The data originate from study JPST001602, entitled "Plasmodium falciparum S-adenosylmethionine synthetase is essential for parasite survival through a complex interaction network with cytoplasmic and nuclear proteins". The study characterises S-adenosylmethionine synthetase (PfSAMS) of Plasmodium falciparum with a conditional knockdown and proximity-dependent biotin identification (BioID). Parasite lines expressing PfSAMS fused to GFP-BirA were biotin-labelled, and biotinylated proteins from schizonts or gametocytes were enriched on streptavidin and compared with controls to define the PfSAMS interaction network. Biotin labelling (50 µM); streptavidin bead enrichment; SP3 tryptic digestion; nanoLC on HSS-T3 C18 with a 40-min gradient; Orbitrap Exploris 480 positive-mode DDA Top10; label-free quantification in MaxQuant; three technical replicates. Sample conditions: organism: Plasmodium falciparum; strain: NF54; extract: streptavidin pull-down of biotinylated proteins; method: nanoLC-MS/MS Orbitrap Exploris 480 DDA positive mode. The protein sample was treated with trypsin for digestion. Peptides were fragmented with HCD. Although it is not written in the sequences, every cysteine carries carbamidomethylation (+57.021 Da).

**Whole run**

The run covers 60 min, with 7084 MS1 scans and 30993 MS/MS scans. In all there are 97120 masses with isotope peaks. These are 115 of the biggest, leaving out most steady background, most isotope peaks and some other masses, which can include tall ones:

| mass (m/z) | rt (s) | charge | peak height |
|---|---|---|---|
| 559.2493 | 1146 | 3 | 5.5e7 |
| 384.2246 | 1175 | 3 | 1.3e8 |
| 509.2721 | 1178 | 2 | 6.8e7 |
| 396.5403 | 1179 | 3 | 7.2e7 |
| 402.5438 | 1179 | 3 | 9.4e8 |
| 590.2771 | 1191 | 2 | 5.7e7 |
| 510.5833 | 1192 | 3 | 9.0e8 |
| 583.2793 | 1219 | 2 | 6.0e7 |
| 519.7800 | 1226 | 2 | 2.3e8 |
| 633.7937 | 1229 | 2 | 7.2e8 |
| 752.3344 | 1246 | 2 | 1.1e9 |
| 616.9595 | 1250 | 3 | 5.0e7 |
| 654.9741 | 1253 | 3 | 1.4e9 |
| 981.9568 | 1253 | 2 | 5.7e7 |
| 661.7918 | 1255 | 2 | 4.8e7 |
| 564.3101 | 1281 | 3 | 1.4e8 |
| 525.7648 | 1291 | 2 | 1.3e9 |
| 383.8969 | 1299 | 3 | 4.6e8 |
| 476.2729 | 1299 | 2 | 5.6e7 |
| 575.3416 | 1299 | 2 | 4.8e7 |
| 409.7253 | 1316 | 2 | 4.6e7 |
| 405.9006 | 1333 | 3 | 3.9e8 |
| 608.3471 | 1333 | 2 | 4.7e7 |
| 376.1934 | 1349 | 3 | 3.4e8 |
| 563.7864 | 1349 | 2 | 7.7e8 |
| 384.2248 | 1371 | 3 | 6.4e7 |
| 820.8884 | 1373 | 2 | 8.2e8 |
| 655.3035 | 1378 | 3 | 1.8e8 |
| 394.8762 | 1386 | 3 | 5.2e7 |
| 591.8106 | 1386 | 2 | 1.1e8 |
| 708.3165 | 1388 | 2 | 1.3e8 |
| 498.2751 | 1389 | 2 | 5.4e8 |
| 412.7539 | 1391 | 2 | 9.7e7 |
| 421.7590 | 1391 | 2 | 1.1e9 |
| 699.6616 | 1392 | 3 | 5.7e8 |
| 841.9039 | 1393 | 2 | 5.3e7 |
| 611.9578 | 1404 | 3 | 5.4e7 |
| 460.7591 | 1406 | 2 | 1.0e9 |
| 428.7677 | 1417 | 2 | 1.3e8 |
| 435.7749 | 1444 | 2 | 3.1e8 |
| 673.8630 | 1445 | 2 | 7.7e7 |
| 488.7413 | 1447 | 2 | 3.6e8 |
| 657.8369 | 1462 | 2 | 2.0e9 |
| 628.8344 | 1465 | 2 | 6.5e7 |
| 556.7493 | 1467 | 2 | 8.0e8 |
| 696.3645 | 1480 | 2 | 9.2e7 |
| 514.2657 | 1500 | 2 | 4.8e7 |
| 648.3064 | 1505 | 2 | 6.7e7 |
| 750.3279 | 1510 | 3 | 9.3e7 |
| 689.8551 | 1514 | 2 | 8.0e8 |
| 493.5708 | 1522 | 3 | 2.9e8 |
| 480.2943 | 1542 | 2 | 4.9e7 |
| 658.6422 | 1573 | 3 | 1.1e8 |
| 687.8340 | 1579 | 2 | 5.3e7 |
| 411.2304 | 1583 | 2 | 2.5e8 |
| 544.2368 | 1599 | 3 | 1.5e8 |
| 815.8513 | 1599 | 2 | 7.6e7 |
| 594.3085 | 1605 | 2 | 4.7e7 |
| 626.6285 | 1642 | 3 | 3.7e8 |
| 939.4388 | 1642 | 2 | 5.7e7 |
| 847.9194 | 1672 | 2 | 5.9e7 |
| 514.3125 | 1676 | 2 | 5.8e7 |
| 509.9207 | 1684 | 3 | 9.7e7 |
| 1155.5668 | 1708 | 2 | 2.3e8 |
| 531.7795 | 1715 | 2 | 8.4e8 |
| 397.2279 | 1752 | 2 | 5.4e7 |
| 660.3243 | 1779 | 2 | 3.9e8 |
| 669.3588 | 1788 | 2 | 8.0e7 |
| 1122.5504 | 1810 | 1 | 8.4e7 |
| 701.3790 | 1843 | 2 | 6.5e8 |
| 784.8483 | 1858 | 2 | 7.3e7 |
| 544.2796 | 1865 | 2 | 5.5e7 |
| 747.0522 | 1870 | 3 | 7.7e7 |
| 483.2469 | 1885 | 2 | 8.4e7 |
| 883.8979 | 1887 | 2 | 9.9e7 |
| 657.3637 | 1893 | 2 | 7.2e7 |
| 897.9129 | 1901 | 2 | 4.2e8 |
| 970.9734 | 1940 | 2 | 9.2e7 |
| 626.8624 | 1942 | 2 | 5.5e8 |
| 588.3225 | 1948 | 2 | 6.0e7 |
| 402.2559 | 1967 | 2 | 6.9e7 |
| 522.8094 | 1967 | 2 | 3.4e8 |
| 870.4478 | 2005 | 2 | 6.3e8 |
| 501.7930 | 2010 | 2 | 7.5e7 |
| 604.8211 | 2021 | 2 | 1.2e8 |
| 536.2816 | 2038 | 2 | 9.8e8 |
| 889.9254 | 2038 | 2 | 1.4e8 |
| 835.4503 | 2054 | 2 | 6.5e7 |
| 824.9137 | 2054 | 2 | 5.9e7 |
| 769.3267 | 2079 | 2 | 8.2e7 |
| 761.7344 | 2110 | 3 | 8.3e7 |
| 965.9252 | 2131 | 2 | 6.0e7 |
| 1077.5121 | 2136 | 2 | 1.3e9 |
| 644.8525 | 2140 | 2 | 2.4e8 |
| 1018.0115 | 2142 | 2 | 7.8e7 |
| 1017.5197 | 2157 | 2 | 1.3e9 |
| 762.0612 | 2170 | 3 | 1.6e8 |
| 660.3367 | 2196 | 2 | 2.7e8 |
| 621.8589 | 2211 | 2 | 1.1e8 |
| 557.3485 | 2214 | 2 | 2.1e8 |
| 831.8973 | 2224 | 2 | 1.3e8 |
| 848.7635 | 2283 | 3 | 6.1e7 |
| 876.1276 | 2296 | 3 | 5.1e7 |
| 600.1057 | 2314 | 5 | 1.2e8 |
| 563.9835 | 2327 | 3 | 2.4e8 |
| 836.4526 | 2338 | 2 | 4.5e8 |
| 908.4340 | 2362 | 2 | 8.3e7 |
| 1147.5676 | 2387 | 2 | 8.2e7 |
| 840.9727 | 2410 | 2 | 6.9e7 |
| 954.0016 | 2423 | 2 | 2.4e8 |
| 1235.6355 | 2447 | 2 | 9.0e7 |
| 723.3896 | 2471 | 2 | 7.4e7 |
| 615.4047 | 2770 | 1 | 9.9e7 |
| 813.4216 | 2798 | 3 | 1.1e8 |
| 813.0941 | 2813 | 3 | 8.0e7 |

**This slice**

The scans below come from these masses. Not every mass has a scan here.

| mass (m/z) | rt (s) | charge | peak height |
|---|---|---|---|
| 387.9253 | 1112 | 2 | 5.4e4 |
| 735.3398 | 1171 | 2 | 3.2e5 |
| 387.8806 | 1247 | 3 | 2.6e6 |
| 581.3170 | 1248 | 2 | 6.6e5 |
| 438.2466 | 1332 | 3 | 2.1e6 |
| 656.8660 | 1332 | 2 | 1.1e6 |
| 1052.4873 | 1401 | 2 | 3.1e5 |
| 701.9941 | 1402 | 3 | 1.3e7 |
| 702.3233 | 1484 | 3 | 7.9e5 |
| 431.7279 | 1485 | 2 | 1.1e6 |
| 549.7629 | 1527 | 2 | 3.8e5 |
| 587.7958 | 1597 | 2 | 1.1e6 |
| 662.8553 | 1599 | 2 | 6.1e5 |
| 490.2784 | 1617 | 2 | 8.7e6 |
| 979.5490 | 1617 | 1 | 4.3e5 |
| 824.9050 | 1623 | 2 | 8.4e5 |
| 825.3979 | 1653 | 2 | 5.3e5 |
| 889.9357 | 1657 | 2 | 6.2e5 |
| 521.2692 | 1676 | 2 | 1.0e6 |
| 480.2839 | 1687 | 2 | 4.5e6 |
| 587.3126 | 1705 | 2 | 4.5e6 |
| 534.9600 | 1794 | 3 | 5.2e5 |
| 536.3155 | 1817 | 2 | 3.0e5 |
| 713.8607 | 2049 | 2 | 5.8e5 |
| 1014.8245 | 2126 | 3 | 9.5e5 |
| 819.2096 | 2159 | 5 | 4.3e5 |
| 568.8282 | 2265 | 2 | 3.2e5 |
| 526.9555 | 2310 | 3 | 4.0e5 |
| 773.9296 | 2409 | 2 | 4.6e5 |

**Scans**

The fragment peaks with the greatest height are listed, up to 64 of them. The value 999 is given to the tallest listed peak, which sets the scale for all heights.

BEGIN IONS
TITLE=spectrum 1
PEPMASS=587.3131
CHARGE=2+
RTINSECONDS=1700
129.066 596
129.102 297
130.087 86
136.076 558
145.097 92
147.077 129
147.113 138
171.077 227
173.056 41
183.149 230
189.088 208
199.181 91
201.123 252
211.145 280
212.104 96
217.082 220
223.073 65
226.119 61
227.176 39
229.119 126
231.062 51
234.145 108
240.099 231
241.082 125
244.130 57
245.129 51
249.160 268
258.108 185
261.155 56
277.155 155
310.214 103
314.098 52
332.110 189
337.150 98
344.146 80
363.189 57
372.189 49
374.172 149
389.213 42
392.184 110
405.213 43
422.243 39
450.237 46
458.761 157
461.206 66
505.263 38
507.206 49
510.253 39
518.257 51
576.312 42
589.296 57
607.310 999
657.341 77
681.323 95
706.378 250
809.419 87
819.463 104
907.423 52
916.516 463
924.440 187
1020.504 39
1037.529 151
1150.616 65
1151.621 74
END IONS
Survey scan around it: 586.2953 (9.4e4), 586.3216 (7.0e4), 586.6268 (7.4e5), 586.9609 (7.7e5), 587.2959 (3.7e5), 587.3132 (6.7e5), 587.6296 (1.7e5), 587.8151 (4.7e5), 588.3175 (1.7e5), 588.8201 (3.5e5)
Interpreted peaks:
  147.113 y1+
  234.145 y2+
  363.189 y3+
  510.253 y4+
  607.310 y5+
  706.378 y6+
  819.463 y7+
  916.516 y8+
  458.761 y8++
  258.108 b2+
  129.102 y1-H2O+
  130.087 y1-NH3+
  589.296 y5-H2O+
  240.099 b2-H2O+
  241.082 b2-NH3+
  337.150 b3-H2O+
  450.237 b4-H2O+
  310.214 int(PLV)
  374.172 int(PFE)
  461.206 int(PFES)
Peptide matches:
  EQPLVPFESK 0.99
Likely co-fragmented peptide: TDDIYLLDKYEQNK/3 at m/z 586.63, with b2+ 217.082, y2+ 261.155, b3+ 332.110, y3+ 389.213, y4+ 518.257, y5+ 681.323, y6+ 809.419, y7+ 924.440, y8+ 1037.529, y9+ 1150.616

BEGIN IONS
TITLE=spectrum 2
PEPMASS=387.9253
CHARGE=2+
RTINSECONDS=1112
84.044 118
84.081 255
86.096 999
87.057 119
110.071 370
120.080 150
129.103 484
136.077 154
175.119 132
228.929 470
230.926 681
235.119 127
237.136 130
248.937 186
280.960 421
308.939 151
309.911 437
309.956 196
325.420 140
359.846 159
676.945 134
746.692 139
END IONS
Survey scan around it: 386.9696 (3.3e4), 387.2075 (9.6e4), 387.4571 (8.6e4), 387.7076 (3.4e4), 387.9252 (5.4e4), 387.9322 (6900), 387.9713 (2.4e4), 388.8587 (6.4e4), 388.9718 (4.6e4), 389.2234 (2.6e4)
Interpreted peaks: nothing assigned
Peptide matches: unidentified

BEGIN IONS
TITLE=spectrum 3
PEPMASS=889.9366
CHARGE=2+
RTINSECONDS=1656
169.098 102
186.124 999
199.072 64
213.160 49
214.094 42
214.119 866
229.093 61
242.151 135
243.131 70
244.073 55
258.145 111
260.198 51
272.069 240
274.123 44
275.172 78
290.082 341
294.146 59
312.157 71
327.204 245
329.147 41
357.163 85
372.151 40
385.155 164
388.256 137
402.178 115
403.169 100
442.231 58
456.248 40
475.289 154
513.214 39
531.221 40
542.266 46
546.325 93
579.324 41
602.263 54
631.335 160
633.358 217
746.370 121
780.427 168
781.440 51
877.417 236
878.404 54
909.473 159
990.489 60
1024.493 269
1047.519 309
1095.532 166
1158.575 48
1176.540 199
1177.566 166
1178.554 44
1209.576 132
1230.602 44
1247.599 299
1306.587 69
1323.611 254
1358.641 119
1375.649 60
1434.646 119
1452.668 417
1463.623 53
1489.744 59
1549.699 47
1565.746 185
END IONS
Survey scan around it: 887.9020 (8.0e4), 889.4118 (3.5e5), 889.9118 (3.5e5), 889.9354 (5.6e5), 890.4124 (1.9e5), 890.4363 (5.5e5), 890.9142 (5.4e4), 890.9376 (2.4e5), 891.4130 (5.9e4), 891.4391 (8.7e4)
Interpreted peaks:
  275.172 y2+
  388.256 y3+
  475.289 y4+
  546.325 y5+
  633.358 y6+
  780.427 y7+
  909.473 y8+
  1024.493 y9+
  1095.532 y10+
  1209.576 y11+
  1323.611 y12+
  1452.668 y13+
  1565.746 y14+
  214.119 b2+
  327.204 b3+
  456.248 b4+
  258.145 y2-NH3+
  1306.587 y12-NH3+
  1434.646 y13-H2O+
  186.124 a2+
  213.160 int(VI)
  229.093 int(NN)
  242.151 int(LQ)
Peptide matches:
  NVIENNADEFSASLQK 0.99

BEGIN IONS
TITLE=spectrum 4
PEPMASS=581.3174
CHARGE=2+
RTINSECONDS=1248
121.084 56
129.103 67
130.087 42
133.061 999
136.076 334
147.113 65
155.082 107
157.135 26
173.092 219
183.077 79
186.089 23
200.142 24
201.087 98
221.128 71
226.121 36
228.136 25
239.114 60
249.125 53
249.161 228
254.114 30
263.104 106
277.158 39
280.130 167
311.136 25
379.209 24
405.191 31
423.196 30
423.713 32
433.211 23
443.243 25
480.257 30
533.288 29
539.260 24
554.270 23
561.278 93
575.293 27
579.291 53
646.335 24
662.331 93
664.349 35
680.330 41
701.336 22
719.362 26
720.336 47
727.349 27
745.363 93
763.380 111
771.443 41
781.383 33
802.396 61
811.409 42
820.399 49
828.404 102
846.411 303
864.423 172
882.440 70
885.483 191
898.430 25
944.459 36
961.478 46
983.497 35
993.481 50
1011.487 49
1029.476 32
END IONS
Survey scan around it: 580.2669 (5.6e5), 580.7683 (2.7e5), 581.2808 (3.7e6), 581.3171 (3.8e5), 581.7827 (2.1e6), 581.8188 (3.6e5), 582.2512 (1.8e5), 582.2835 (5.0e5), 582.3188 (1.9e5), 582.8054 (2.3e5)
Interpreted peaks:
  147.113 y1+
  771.443 y7+
  885.483 y8+
  443.243 y8++
  277.158 b2+
  129.103 y1-H2O+
  130.087 y1-NH3+
  249.161 a2+
  136.076 imm. Y
Peptide matches:
  YINSSHLSLK 0.90

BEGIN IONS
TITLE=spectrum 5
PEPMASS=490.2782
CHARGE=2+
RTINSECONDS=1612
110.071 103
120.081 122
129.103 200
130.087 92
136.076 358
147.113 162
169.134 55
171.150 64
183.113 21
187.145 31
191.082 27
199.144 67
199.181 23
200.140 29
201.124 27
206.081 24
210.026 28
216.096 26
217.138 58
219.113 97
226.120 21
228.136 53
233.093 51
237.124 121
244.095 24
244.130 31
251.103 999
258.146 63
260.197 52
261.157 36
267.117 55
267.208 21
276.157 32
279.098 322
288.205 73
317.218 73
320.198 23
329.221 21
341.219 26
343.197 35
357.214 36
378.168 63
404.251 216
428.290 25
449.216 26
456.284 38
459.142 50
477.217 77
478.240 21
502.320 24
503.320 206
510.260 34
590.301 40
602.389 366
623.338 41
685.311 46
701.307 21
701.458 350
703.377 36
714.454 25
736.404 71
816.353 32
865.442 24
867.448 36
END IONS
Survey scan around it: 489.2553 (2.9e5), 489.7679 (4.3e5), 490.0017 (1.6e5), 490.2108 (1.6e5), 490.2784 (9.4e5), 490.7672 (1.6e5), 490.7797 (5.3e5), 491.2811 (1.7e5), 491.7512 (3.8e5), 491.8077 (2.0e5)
Interpreted peaks:
  147.113 y1+
  260.197 y2+
  317.218 y3+
  404.251 y4+
  503.320 y5+
  602.389 y6+
  701.458 y7+
  279.098 b2+
  378.168 b3+
  129.103 y1-H2O+
  130.087 y1-NH3+
  251.103 a2+
  171.150 int(VV-CO)
  199.144 int(VV)
  226.120 int(VSG-H2O)
  244.130 int(VSG)
  258.146 int(SGL)
  343.197 int(VVSG)
  357.214 int(VSGL)
  136.076 imm. Y
Peptide matches:
  DYVVVSGLK 0.99

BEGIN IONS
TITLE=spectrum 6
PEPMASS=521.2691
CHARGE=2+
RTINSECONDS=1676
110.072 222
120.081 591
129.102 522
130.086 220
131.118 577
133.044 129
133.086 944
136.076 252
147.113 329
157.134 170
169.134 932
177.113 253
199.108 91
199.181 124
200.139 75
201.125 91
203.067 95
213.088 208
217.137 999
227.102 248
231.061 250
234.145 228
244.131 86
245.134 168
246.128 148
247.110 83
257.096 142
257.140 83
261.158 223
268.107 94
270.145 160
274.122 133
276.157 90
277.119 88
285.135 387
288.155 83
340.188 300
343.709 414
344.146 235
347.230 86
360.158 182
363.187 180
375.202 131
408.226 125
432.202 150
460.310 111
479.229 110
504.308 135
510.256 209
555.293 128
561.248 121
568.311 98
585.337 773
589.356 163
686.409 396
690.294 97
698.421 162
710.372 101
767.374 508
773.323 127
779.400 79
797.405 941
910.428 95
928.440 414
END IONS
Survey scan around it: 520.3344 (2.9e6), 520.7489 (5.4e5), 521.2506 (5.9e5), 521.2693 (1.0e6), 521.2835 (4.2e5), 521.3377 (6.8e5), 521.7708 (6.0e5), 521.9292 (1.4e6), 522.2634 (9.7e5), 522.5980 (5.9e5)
Interpreted peaks:
  147.113 y1+
  276.157 y2+
  363.187 y3+
  510.256 y4+
  710.372 y6+
  797.405 y7+
  928.440 y8+
  245.134 b2+
  129.102 y1-H2O+
  130.086 y1-NH3+
  779.400 y7-H2O+
  910.428 y8-H2O+
  217.137 a2+
  270.145 int(SSI-H2O)
  288.155 int(SSI)
  120.081 imm. F
Peptide matches:
  IMSSIFSEK 0.99
Likely co-fragmented peptide: FHFEETSPELISK/3 at m/z 521.93, with y2+ 234.145, b2+ 285.135, y3+ 347.230, b3+ 432.202, y4+ 460.310, b4+ 561.248, y5+ 589.356, y6+ 686.409, b5+ 690.294

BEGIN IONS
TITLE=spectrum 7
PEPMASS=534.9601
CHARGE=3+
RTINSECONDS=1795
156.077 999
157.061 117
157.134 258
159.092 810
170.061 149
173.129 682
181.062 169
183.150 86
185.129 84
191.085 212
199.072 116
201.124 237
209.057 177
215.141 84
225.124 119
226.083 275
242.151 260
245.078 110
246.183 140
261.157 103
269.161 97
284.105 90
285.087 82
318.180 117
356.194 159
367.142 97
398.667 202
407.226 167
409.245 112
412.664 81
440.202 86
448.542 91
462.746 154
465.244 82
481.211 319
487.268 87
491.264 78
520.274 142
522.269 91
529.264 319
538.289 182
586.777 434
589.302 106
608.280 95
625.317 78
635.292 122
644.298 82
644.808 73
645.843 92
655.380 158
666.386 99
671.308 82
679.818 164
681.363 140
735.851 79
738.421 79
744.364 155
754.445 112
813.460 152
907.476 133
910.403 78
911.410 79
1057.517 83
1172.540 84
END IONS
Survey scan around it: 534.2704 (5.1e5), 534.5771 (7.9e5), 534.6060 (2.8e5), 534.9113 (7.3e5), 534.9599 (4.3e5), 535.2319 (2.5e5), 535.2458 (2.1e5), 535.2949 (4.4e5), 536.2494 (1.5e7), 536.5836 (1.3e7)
Interpreted peaks:
  156.077 y1+
  269.161 y2+
  356.194 y3+
  655.380 y6+
  754.445 y7+
  589.302 y11++
  645.843 y12++
  681.363 y13++
  242.151 b2+
  225.124 b2-NH3+
  409.245 b4-NH3+
Peptide matches:
  LQALDGNHVSLVSLH 0.99

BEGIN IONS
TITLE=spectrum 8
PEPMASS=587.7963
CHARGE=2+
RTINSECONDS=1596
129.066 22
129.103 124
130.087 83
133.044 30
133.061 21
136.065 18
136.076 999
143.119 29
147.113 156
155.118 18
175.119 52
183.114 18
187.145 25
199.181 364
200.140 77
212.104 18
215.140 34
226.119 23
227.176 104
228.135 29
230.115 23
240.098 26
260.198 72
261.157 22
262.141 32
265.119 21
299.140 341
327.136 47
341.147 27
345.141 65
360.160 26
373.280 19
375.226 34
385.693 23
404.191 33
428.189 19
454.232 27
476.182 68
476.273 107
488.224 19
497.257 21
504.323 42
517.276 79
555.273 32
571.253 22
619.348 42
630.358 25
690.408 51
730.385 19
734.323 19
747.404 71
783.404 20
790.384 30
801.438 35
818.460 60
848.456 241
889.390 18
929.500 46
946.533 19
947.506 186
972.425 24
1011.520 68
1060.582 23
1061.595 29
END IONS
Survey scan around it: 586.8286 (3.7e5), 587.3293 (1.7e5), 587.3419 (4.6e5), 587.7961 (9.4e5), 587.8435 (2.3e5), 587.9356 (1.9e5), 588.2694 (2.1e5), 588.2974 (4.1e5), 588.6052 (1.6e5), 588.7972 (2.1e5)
Interpreted peaks:
  147.113 y1+
  260.198 y2+
  373.280 y3+
  504.323 y4+
  619.348 y5+
  747.404 y6+
  848.456 y7+
  1011.520 y8+
  327.136 b2+
  428.189 b3+
  129.103 y1-H2O+
  130.087 y1-NH3+
  730.385 y6-NH3+
  497.257 y8-H2O++
  299.140 a2+
  212.104 int(TQ-H2O)
  230.115 int(TQ)
  265.119 int(YT)
  345.141 int(TQD)
  360.160 int(DMI)
  476.182 int(TQDM)
  136.076 imm. Y
Peptide matches:
  YYTQDMIIK 0.99
Likely co-fragmented peptide: LIEQTITLDK/2 at m/z 587.34, with b2+ 227.176, y2+ 262.141, y3+ 375.226, y4+ 476.273, y6+ 690.408, y7+ 818.460, y8+ 947.506

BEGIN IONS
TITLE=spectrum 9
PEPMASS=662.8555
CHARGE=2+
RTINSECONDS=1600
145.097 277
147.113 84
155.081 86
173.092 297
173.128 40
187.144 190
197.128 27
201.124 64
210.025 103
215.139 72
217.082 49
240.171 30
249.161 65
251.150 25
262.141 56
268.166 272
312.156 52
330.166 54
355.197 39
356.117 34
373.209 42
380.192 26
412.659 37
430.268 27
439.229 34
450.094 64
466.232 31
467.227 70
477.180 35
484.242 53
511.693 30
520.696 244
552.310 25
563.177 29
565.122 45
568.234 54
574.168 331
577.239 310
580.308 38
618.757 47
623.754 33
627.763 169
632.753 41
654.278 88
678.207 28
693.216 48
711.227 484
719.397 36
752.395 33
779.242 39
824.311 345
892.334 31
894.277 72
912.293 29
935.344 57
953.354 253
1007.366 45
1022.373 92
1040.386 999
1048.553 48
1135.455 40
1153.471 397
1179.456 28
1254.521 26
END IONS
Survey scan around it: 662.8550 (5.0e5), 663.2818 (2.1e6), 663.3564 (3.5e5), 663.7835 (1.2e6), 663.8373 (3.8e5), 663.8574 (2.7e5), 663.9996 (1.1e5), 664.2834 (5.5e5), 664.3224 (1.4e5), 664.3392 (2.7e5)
Interpreted peaks:
  147.113 y1+
  430.268 y4+
  719.397 y7+
  1048.553 y10+
  249.161 a2+
Peptide matches:
  YLTDLTTSPVSK 0.40

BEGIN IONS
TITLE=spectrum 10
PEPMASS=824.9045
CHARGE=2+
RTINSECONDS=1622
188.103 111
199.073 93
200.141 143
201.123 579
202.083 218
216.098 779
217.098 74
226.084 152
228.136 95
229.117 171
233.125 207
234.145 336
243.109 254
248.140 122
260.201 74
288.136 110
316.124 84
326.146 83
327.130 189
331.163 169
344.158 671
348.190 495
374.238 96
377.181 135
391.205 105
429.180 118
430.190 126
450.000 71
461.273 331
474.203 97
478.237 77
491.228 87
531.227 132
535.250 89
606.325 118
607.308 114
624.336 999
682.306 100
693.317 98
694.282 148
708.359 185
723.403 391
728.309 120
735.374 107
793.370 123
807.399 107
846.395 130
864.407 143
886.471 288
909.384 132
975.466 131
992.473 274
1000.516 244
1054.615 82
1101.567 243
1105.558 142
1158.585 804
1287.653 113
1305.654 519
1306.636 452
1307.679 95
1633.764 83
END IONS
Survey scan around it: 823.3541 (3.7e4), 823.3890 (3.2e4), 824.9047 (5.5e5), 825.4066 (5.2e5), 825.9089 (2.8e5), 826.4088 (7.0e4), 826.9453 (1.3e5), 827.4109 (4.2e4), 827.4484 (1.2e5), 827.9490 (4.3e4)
Interpreted peaks:
  234.145 y2+
  348.190 y3+
  461.273 y4+
  624.336 y5+
  723.403 y6+
  886.471 y7+
  1000.516 y8+
  1101.567 y9+
  1158.585 y10+
  1305.654 y11+
  216.098 b2+
  344.158 b3+
  491.228 b4+
  331.163 y3-NH3+
  606.325 y5-H2O+
  607.308 y5-NH3+
  1287.653 y11-H2O+
  708.359 y12-H2O++
  199.073 b2-NH3+
  326.146 b3-H2O+
  327.130 b3-NH3+
  474.203 b4-NH3+
  531.227 b5-NH3+
  909.384 b8-NH3+
  188.103 a2+
  200.141 int(LN-CO)
  202.083 int(NS)
  228.136 int(LN)
  243.109 int(NQ)
  377.181 int(NYV)
Peptide matches:
  TNQFGTNYVYLNSK 0.99

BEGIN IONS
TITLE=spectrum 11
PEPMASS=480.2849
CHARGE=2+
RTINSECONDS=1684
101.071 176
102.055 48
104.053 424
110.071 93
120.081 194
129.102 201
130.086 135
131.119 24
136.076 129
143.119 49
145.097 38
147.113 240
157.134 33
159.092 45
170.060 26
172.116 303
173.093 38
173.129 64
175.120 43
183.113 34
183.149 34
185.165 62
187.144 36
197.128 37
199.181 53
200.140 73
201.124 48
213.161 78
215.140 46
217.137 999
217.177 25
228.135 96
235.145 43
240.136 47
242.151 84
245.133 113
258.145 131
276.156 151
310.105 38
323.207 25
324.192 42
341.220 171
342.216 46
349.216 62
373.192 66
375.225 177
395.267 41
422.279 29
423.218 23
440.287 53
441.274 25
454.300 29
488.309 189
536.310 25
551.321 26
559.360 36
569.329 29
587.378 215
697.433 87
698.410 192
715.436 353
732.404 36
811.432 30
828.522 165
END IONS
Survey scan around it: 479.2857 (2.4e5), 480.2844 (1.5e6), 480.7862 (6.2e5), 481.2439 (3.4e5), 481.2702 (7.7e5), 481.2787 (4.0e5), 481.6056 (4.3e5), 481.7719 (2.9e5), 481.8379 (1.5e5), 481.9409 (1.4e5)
Interpreted peaks:
  147.113 y1+
  276.156 y2+
  375.225 y3+
  488.309 y4+
  587.378 y5+
  715.436 y6+
  828.522 y7+
  245.133 b2+
  373.192 b3+
  129.102 y1-H2O+
  130.086 y1-NH3+
  258.145 y2-H2O+
  698.410 y6-NH3+
  349.216 y6-H2O++
  217.137 a2+
  185.165 int(VL-CO)
  200.140 int(QV-CO)
  213.161 int(VL)
  228.135 int(QV)
  242.151 int(LQ)
  341.220 int(LQV)
  440.287 int(QVLV)
  441.274 int(VLVE)
  454.300 int(LQVL)
  101.071 imm. Q
  102.055 imm. E
  104.053 imm. M
Peptide matches:
  MLQVLVEK 0.99

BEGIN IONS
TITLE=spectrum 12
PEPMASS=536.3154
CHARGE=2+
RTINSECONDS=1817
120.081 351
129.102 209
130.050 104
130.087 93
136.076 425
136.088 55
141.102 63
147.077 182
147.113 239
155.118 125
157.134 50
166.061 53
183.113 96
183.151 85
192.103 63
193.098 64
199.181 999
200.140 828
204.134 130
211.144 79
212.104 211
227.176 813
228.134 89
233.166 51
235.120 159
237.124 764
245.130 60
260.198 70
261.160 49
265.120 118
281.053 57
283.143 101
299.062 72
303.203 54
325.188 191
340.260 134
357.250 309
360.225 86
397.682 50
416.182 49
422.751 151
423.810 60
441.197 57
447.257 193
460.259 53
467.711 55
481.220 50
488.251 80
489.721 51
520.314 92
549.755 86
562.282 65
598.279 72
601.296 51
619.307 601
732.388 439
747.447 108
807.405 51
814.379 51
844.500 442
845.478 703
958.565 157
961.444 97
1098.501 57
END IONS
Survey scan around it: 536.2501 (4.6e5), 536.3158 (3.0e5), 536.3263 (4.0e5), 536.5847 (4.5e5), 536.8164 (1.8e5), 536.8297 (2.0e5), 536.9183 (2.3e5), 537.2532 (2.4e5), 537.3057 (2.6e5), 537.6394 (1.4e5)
Interpreted peaks:
  147.113 y1+
  260.198 y2+
  357.250 y3+
  520.314 y4+
  747.447 y6+
  844.500 y7+
  422.751 y7++
  228.134 b2+
  325.188 b3+
  129.102 y1-H2O+
  130.087 y1-NH3+
  200.140 a2+
  488.251 int(PNIY)
  136.076 imm. Y
Peptide matches:
  NIPNIYPIK 0.98

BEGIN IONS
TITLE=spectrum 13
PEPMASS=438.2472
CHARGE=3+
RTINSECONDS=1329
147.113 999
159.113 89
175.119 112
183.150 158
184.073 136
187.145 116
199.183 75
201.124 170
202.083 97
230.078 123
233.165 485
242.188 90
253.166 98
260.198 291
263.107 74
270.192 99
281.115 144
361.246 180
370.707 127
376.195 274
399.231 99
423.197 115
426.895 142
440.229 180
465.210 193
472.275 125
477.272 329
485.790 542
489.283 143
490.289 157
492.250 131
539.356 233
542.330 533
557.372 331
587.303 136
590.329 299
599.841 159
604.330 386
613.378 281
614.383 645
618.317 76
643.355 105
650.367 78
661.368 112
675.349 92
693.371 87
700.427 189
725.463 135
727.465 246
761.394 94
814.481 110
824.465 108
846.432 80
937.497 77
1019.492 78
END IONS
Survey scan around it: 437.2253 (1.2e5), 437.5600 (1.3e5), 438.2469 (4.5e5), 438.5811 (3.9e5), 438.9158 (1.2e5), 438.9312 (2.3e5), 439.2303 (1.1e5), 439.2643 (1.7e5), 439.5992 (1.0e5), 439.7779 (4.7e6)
Interpreted peaks:
  147.113 y1+
  260.198 y2+
  361.246 y3+
  490.289 y4+
  604.330 y5+
  485.790 y8++
  542.330 y9++
  599.841 y10++
  230.078 b2+
  242.188 y2-H2O+
  472.275 y4-H2O+
  587.303 y5-NH3+
  477.272 y8-NH3++
  202.083 a2+
Peptide matches:
  NDIRPLNETLK 0.99

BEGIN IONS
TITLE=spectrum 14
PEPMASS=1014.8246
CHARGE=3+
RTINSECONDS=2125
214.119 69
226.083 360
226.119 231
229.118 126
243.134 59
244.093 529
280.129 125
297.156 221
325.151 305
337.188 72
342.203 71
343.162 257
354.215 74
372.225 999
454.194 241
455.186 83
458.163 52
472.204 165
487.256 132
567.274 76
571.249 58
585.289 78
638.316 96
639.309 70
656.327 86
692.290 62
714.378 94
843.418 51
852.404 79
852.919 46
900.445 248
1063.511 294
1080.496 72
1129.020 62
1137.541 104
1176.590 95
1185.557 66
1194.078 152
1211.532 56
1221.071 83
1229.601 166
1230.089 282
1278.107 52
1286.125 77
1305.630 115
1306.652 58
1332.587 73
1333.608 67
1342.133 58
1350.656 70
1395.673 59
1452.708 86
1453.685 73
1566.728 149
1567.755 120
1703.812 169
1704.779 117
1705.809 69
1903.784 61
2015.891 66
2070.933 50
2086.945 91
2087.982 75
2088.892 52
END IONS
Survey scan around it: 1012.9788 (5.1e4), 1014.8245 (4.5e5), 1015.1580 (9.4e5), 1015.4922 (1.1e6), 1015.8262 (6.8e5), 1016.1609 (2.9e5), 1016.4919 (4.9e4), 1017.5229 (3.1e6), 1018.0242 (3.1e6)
Interpreted peaks:
  372.225 y3+
  487.256 y4+
  714.378 y6+
  843.418 y7+
  900.445 y8+
  1063.511 y9+
  1176.590 y10+
  1305.630 y11+
  1452.708 y12+
  1566.728 y13+
  1703.812 y14+
  852.404 y14++
  1080.496 y18++
  1137.541 y19++
  1194.078 y20++
  1229.601 y21++
  1286.125 y22++
  1350.656 y23++
  244.093 b2+
  343.162 b3+
  472.204 b4+
  585.289 b5+
  656.327 b6+
  354.215 y3-H2O+
  1129.020 y19-NH3++
  1185.557 y20-NH3++
  1221.071 y21-NH3++
  1342.133 y23-NH3++
  226.083 b2-H2O+
  325.151 b3-H2O+
  454.194 b4-H2O+
  455.186 b4-NH3+
  567.274 b5-H2O+
  638.316 b6-H2O+
  639.309 b6-NH3+
  214.119 int(NV)
  226.119 int(PQ)
  229.118 int(VE)
  243.134 int(EL)
  342.203 int(VEL)
  458.163 int(NNND)
Peptide matches:
  ENVELALNNNDIHNFEIYGENLDPQK 0.99

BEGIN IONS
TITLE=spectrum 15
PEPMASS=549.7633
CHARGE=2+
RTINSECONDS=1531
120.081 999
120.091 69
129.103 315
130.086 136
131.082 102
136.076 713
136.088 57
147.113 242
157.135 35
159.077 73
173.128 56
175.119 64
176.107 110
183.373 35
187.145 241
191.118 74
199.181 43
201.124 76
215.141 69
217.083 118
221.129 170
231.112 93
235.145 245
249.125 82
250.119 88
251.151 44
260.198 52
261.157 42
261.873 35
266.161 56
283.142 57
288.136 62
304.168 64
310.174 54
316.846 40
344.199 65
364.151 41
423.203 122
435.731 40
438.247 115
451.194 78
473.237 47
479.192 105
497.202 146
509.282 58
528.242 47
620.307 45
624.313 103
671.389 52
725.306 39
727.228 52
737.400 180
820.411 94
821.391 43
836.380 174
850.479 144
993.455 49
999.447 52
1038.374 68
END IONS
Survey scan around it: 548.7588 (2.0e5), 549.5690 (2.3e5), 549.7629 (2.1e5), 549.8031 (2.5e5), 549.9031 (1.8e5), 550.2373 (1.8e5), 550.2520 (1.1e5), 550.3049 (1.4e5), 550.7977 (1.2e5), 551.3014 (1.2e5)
Interpreted peaks:
  147.113 y1+
  310.174 y2+
  473.237 y3+
  620.307 y4+
  836.380 y6+
  999.447 y7+
  129.103 y1-H2O+
  130.086 y1-NH3+
  235.145 a2+
  364.151 int(TDF)
  120.081 imm. F
  136.076 imm. Y
Peptide matches:
  VYTDFYYK 0.99
Likely co-fragmented peptide: FTILDAPGHK/2 at m/z 549.80, with b2+ 249.125, y4+ 438.247, y5+ 509.282, y6+ 624.313, y8+ 850.479

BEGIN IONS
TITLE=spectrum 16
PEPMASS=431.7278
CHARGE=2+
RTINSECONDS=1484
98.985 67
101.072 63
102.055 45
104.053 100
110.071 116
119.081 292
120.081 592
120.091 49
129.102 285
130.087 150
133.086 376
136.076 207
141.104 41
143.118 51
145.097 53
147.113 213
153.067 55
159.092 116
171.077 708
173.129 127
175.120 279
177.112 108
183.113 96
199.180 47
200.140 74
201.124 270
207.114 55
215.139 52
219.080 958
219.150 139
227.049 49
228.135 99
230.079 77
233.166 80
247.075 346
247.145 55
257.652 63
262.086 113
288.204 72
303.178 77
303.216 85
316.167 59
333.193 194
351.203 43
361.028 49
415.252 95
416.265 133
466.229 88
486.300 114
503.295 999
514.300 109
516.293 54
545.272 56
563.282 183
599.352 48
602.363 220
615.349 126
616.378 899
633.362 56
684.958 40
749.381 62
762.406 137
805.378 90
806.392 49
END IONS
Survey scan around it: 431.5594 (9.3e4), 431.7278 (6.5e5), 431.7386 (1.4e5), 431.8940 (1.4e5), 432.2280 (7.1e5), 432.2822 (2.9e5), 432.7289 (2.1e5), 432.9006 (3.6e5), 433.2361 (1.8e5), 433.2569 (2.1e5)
Interpreted peaks:
  175.120 y1+
  303.178 y2+
  416.265 y3+
  503.295 y4+
  616.378 y5+
  247.075 b2+
  599.352 y5-NH3+
  219.080 a2+
  101.072 imm. Q
  104.053 imm. M
Peptide matches:
  DMLSLQR 0.95

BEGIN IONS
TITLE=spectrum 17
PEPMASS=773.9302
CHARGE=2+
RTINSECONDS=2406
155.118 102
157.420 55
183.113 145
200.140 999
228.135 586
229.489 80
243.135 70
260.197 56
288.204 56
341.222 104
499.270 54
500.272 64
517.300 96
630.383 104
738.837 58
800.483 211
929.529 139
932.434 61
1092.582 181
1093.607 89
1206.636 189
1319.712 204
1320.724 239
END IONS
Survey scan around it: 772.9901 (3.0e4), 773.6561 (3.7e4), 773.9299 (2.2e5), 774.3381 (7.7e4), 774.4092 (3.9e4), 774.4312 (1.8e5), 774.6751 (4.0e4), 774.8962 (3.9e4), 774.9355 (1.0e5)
Interpreted peaks:
  260.197 y2+
  517.300 y4+
  630.383 y5+
  800.483 y7+
  929.529 y8+
  1092.582 y9+
  1206.636 y10+
  1319.712 y11+
  228.135 b2+
  341.222 b3+
  500.272 y4-NH3+
  200.140 a2+
  243.135 int(EI)
  1320.724 y11+ isotope
Peptide matches:
  NILNYEGLLQEIK 0.99

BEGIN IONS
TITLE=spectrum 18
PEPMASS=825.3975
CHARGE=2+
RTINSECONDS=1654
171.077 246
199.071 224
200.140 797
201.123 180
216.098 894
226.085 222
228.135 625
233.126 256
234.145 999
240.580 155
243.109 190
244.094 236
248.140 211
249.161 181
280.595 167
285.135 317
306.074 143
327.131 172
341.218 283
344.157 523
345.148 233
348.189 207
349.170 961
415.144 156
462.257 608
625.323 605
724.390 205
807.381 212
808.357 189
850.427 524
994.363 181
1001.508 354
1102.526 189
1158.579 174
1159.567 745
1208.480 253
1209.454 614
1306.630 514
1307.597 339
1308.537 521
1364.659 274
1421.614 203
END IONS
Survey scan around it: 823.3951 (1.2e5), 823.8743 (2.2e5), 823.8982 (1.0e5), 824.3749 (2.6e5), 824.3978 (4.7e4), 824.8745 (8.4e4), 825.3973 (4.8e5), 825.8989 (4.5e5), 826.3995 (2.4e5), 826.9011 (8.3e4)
Compared with scan 10, the neutral mass is about 0.99 Da heavier. Shared peaks include scan 10's b2+, b3+ and y2+. Moved by the same mass: scan 10's y3+ to 349.170, y4+ to 462.257, y5+ to 625.323, y6+ to 724.390, y8+ to 1001.508.
Interpreted peaks:
  234.145 y2+
  349.170 y3+
  462.257 y4+
  625.323 y5+
  724.390 y6+
  1001.508 y8+
  1159.567 y10+
  1306.630 y11+
  216.098 b2+
  344.157 b3+
  199.071 b2-NH3+
  327.131 b3-NH3+
  243.109 int(NQ)
Peptide matches:
  TNQFGTNYVYLN(deam)SK 0.98

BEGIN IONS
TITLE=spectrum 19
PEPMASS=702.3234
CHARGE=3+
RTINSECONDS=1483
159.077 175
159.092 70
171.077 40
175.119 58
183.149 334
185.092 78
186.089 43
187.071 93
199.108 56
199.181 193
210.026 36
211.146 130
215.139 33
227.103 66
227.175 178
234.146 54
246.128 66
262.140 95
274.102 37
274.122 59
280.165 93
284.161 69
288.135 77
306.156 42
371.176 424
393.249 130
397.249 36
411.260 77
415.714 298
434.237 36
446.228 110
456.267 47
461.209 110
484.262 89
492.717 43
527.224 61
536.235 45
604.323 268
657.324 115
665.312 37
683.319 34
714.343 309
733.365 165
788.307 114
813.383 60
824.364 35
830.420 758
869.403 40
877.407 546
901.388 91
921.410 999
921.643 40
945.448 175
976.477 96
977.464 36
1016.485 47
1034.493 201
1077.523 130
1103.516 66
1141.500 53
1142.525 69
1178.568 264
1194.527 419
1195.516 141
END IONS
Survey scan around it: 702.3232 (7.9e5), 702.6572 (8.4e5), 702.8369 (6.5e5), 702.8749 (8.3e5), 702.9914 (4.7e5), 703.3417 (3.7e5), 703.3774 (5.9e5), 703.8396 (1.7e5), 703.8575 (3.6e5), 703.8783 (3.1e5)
Interpreted peaks:
  175.119 y1+
  306.156 y2+
  604.323 y5+
  733.365 y6+
  830.420 y7+
  415.714 y7++
  945.448 y8+
  1016.485 y9+
  1103.516 y10+
  187.071 b2+
  788.307 b7+
  901.388 b8+
  492.717 b9-H2O++
  536.235 b10-H2O++
  159.077 a2+
  274.102 a3+
Peptide matches:
  N(deam)ADNKEDLTSADPEGQIMR 0.60
  NADN(deam)KEDLTSADPEGQIMR 0.30
The doubt is over which residue is modified.

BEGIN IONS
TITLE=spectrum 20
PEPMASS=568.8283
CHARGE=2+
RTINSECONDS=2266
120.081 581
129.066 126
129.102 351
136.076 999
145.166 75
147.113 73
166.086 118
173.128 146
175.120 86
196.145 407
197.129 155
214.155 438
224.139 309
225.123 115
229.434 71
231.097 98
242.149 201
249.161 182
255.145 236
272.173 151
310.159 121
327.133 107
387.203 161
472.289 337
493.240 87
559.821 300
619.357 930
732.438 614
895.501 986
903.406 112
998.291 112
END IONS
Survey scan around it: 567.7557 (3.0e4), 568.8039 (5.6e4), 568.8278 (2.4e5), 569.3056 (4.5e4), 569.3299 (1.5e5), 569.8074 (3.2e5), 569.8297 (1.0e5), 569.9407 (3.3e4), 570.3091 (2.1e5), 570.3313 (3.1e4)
Interpreted peaks:
  175.120 y1+
  272.173 y2+
  472.289 y4+
  619.357 y5+
  732.438 y6+
  895.501 y7+
  242.149 b2+
  255.145 y2-NH3+
  224.139 b2-H2O+
  225.123 b2-NH3+
  387.203 b3-H2O+
  214.155 a2+
  559.821 prec-H2O++
  120.081 imm. F
  136.076 imm. Y
Peptide matches:
  QLYIFSLPR 0.99

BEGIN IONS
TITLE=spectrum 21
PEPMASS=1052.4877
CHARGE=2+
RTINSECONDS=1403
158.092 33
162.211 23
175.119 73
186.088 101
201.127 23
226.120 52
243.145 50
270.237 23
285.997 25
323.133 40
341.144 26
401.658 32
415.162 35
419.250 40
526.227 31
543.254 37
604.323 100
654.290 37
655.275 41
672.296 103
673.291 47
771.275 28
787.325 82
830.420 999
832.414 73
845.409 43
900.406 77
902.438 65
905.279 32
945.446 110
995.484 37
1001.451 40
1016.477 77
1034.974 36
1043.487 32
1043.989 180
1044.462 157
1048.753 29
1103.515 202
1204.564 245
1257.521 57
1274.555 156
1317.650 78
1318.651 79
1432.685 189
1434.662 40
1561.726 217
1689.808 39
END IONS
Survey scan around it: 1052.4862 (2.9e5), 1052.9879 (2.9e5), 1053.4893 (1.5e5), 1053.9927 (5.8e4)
Interpreted peaks:
  175.119 y1+
  419.250 y3+
  604.323 y5+
  830.420 y7+
  945.446 y8+
  1016.477 y9+
  1103.515 y10+
  1204.564 y11+
  1317.650 y12+
  1432.685 y13+
  1561.726 y14+
  1689.808 y15+
  845.409 y15++
  902.438 y16++
  186.088 b2+
  415.162 b4+
  543.254 b5+
  672.296 b6+
  787.325 b7+
  900.406 b8+
  1001.451 b9+
  1274.555 b12+
  526.227 b5-NH3+
  654.290 b6-H2O+
  655.275 b6-NH3+
  1257.521 b12-NH3+
  158.092 a2+
  1043.487 prec-H2O++
  243.145 int(NK)
  1318.651 y12+ isotope
Peptide matches:
  NADNKEDLTSADPEGQIMR 0.99

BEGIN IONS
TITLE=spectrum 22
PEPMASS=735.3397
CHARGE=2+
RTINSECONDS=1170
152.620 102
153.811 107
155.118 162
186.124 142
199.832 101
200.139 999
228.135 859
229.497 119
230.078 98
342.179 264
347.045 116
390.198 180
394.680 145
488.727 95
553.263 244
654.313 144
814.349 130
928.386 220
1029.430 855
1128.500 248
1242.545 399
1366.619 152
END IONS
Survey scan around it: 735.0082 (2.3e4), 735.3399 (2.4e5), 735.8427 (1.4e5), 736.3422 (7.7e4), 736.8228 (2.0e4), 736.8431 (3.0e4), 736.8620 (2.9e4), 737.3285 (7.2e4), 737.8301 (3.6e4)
Interpreted peaks:
  390.198 y3+
  553.263 y4+
  654.313 y5+
  814.349 y6+
  928.386 y7+
  1029.430 y8+
  1128.500 y9+
  1242.545 y10+
  228.135 b2+
  342.179 b3+
  200.139 a2+
Peptide matches:
  NLNVTNCTYNEK 0.99

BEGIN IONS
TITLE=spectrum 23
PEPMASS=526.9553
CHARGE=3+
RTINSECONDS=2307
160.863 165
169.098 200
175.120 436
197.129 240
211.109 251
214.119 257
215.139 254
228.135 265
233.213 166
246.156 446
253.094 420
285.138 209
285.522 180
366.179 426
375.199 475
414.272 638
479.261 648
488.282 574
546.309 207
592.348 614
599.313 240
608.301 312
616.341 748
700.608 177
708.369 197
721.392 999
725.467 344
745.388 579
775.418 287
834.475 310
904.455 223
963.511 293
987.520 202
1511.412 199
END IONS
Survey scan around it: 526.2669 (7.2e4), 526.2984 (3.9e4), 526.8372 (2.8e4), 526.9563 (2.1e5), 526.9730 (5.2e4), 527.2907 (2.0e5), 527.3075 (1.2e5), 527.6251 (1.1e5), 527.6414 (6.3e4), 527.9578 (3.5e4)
Interpreted peaks:
  175.120 y1+
  246.156 y2+
  375.199 y3+
  488.282 y4+
  616.341 y5+
  745.388 y6+
  987.520 y8+
  253.094 b2+
  366.179 b3+
  479.261 b4+
  592.348 b5+
  721.392 b6+
  834.475 b7+
  963.511 b8+
  599.313 y5-NH3+
Peptide matches:
  HDLLLELEQLEAR 0.99

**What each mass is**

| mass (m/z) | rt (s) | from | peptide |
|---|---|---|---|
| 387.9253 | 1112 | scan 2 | unassigned |
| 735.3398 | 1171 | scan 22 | NLNVTNCTYNEK |
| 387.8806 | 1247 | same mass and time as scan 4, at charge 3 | YINSSHLSLK |
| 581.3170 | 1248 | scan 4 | YINSSHLSLK |
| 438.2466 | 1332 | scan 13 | NDIRPLNETLK |
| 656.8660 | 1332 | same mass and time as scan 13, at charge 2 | NDIRPLNETLK |
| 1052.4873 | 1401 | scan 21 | NADNKEDLTSADPEGQIMR |
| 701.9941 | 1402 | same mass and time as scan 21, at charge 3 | NADNKEDLTSADPEGQIMR |
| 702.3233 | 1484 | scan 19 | N(deam)ADNKEDLTSADPEGQIMR (site uncertain) |
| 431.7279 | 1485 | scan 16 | DMLSLQR |
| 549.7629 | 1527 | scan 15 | VYTDFYYK |
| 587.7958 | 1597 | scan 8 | YYTQDMIIK |
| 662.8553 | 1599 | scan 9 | YLTDLTTSPVSK (only a guess) |
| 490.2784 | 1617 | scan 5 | DYVVVSGLK |
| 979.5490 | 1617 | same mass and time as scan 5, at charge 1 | DYVVVSGLK |
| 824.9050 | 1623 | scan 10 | TNQFGTNYVYLNSK |
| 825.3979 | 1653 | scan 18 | TNQFGTNYVYLN(deam)SK |
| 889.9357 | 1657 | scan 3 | NVIENNADEFSASLQK |
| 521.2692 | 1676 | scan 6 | IMSSIFSEK |
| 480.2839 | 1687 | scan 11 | MLQVLVEK |
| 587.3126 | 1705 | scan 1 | EQPLVPFESK |
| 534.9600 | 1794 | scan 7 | LQALDGNHVSLVSLH |
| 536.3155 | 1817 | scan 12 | NIPNIYPIK |
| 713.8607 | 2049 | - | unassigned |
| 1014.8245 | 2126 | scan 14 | ENVELALNNNDIHNFEIYGENLDPQK |
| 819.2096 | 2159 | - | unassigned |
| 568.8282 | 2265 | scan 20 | QLYIFSLPR |
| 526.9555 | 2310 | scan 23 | HDLLLELEQLEAR |
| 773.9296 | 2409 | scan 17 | NILNYEGLLQEIK |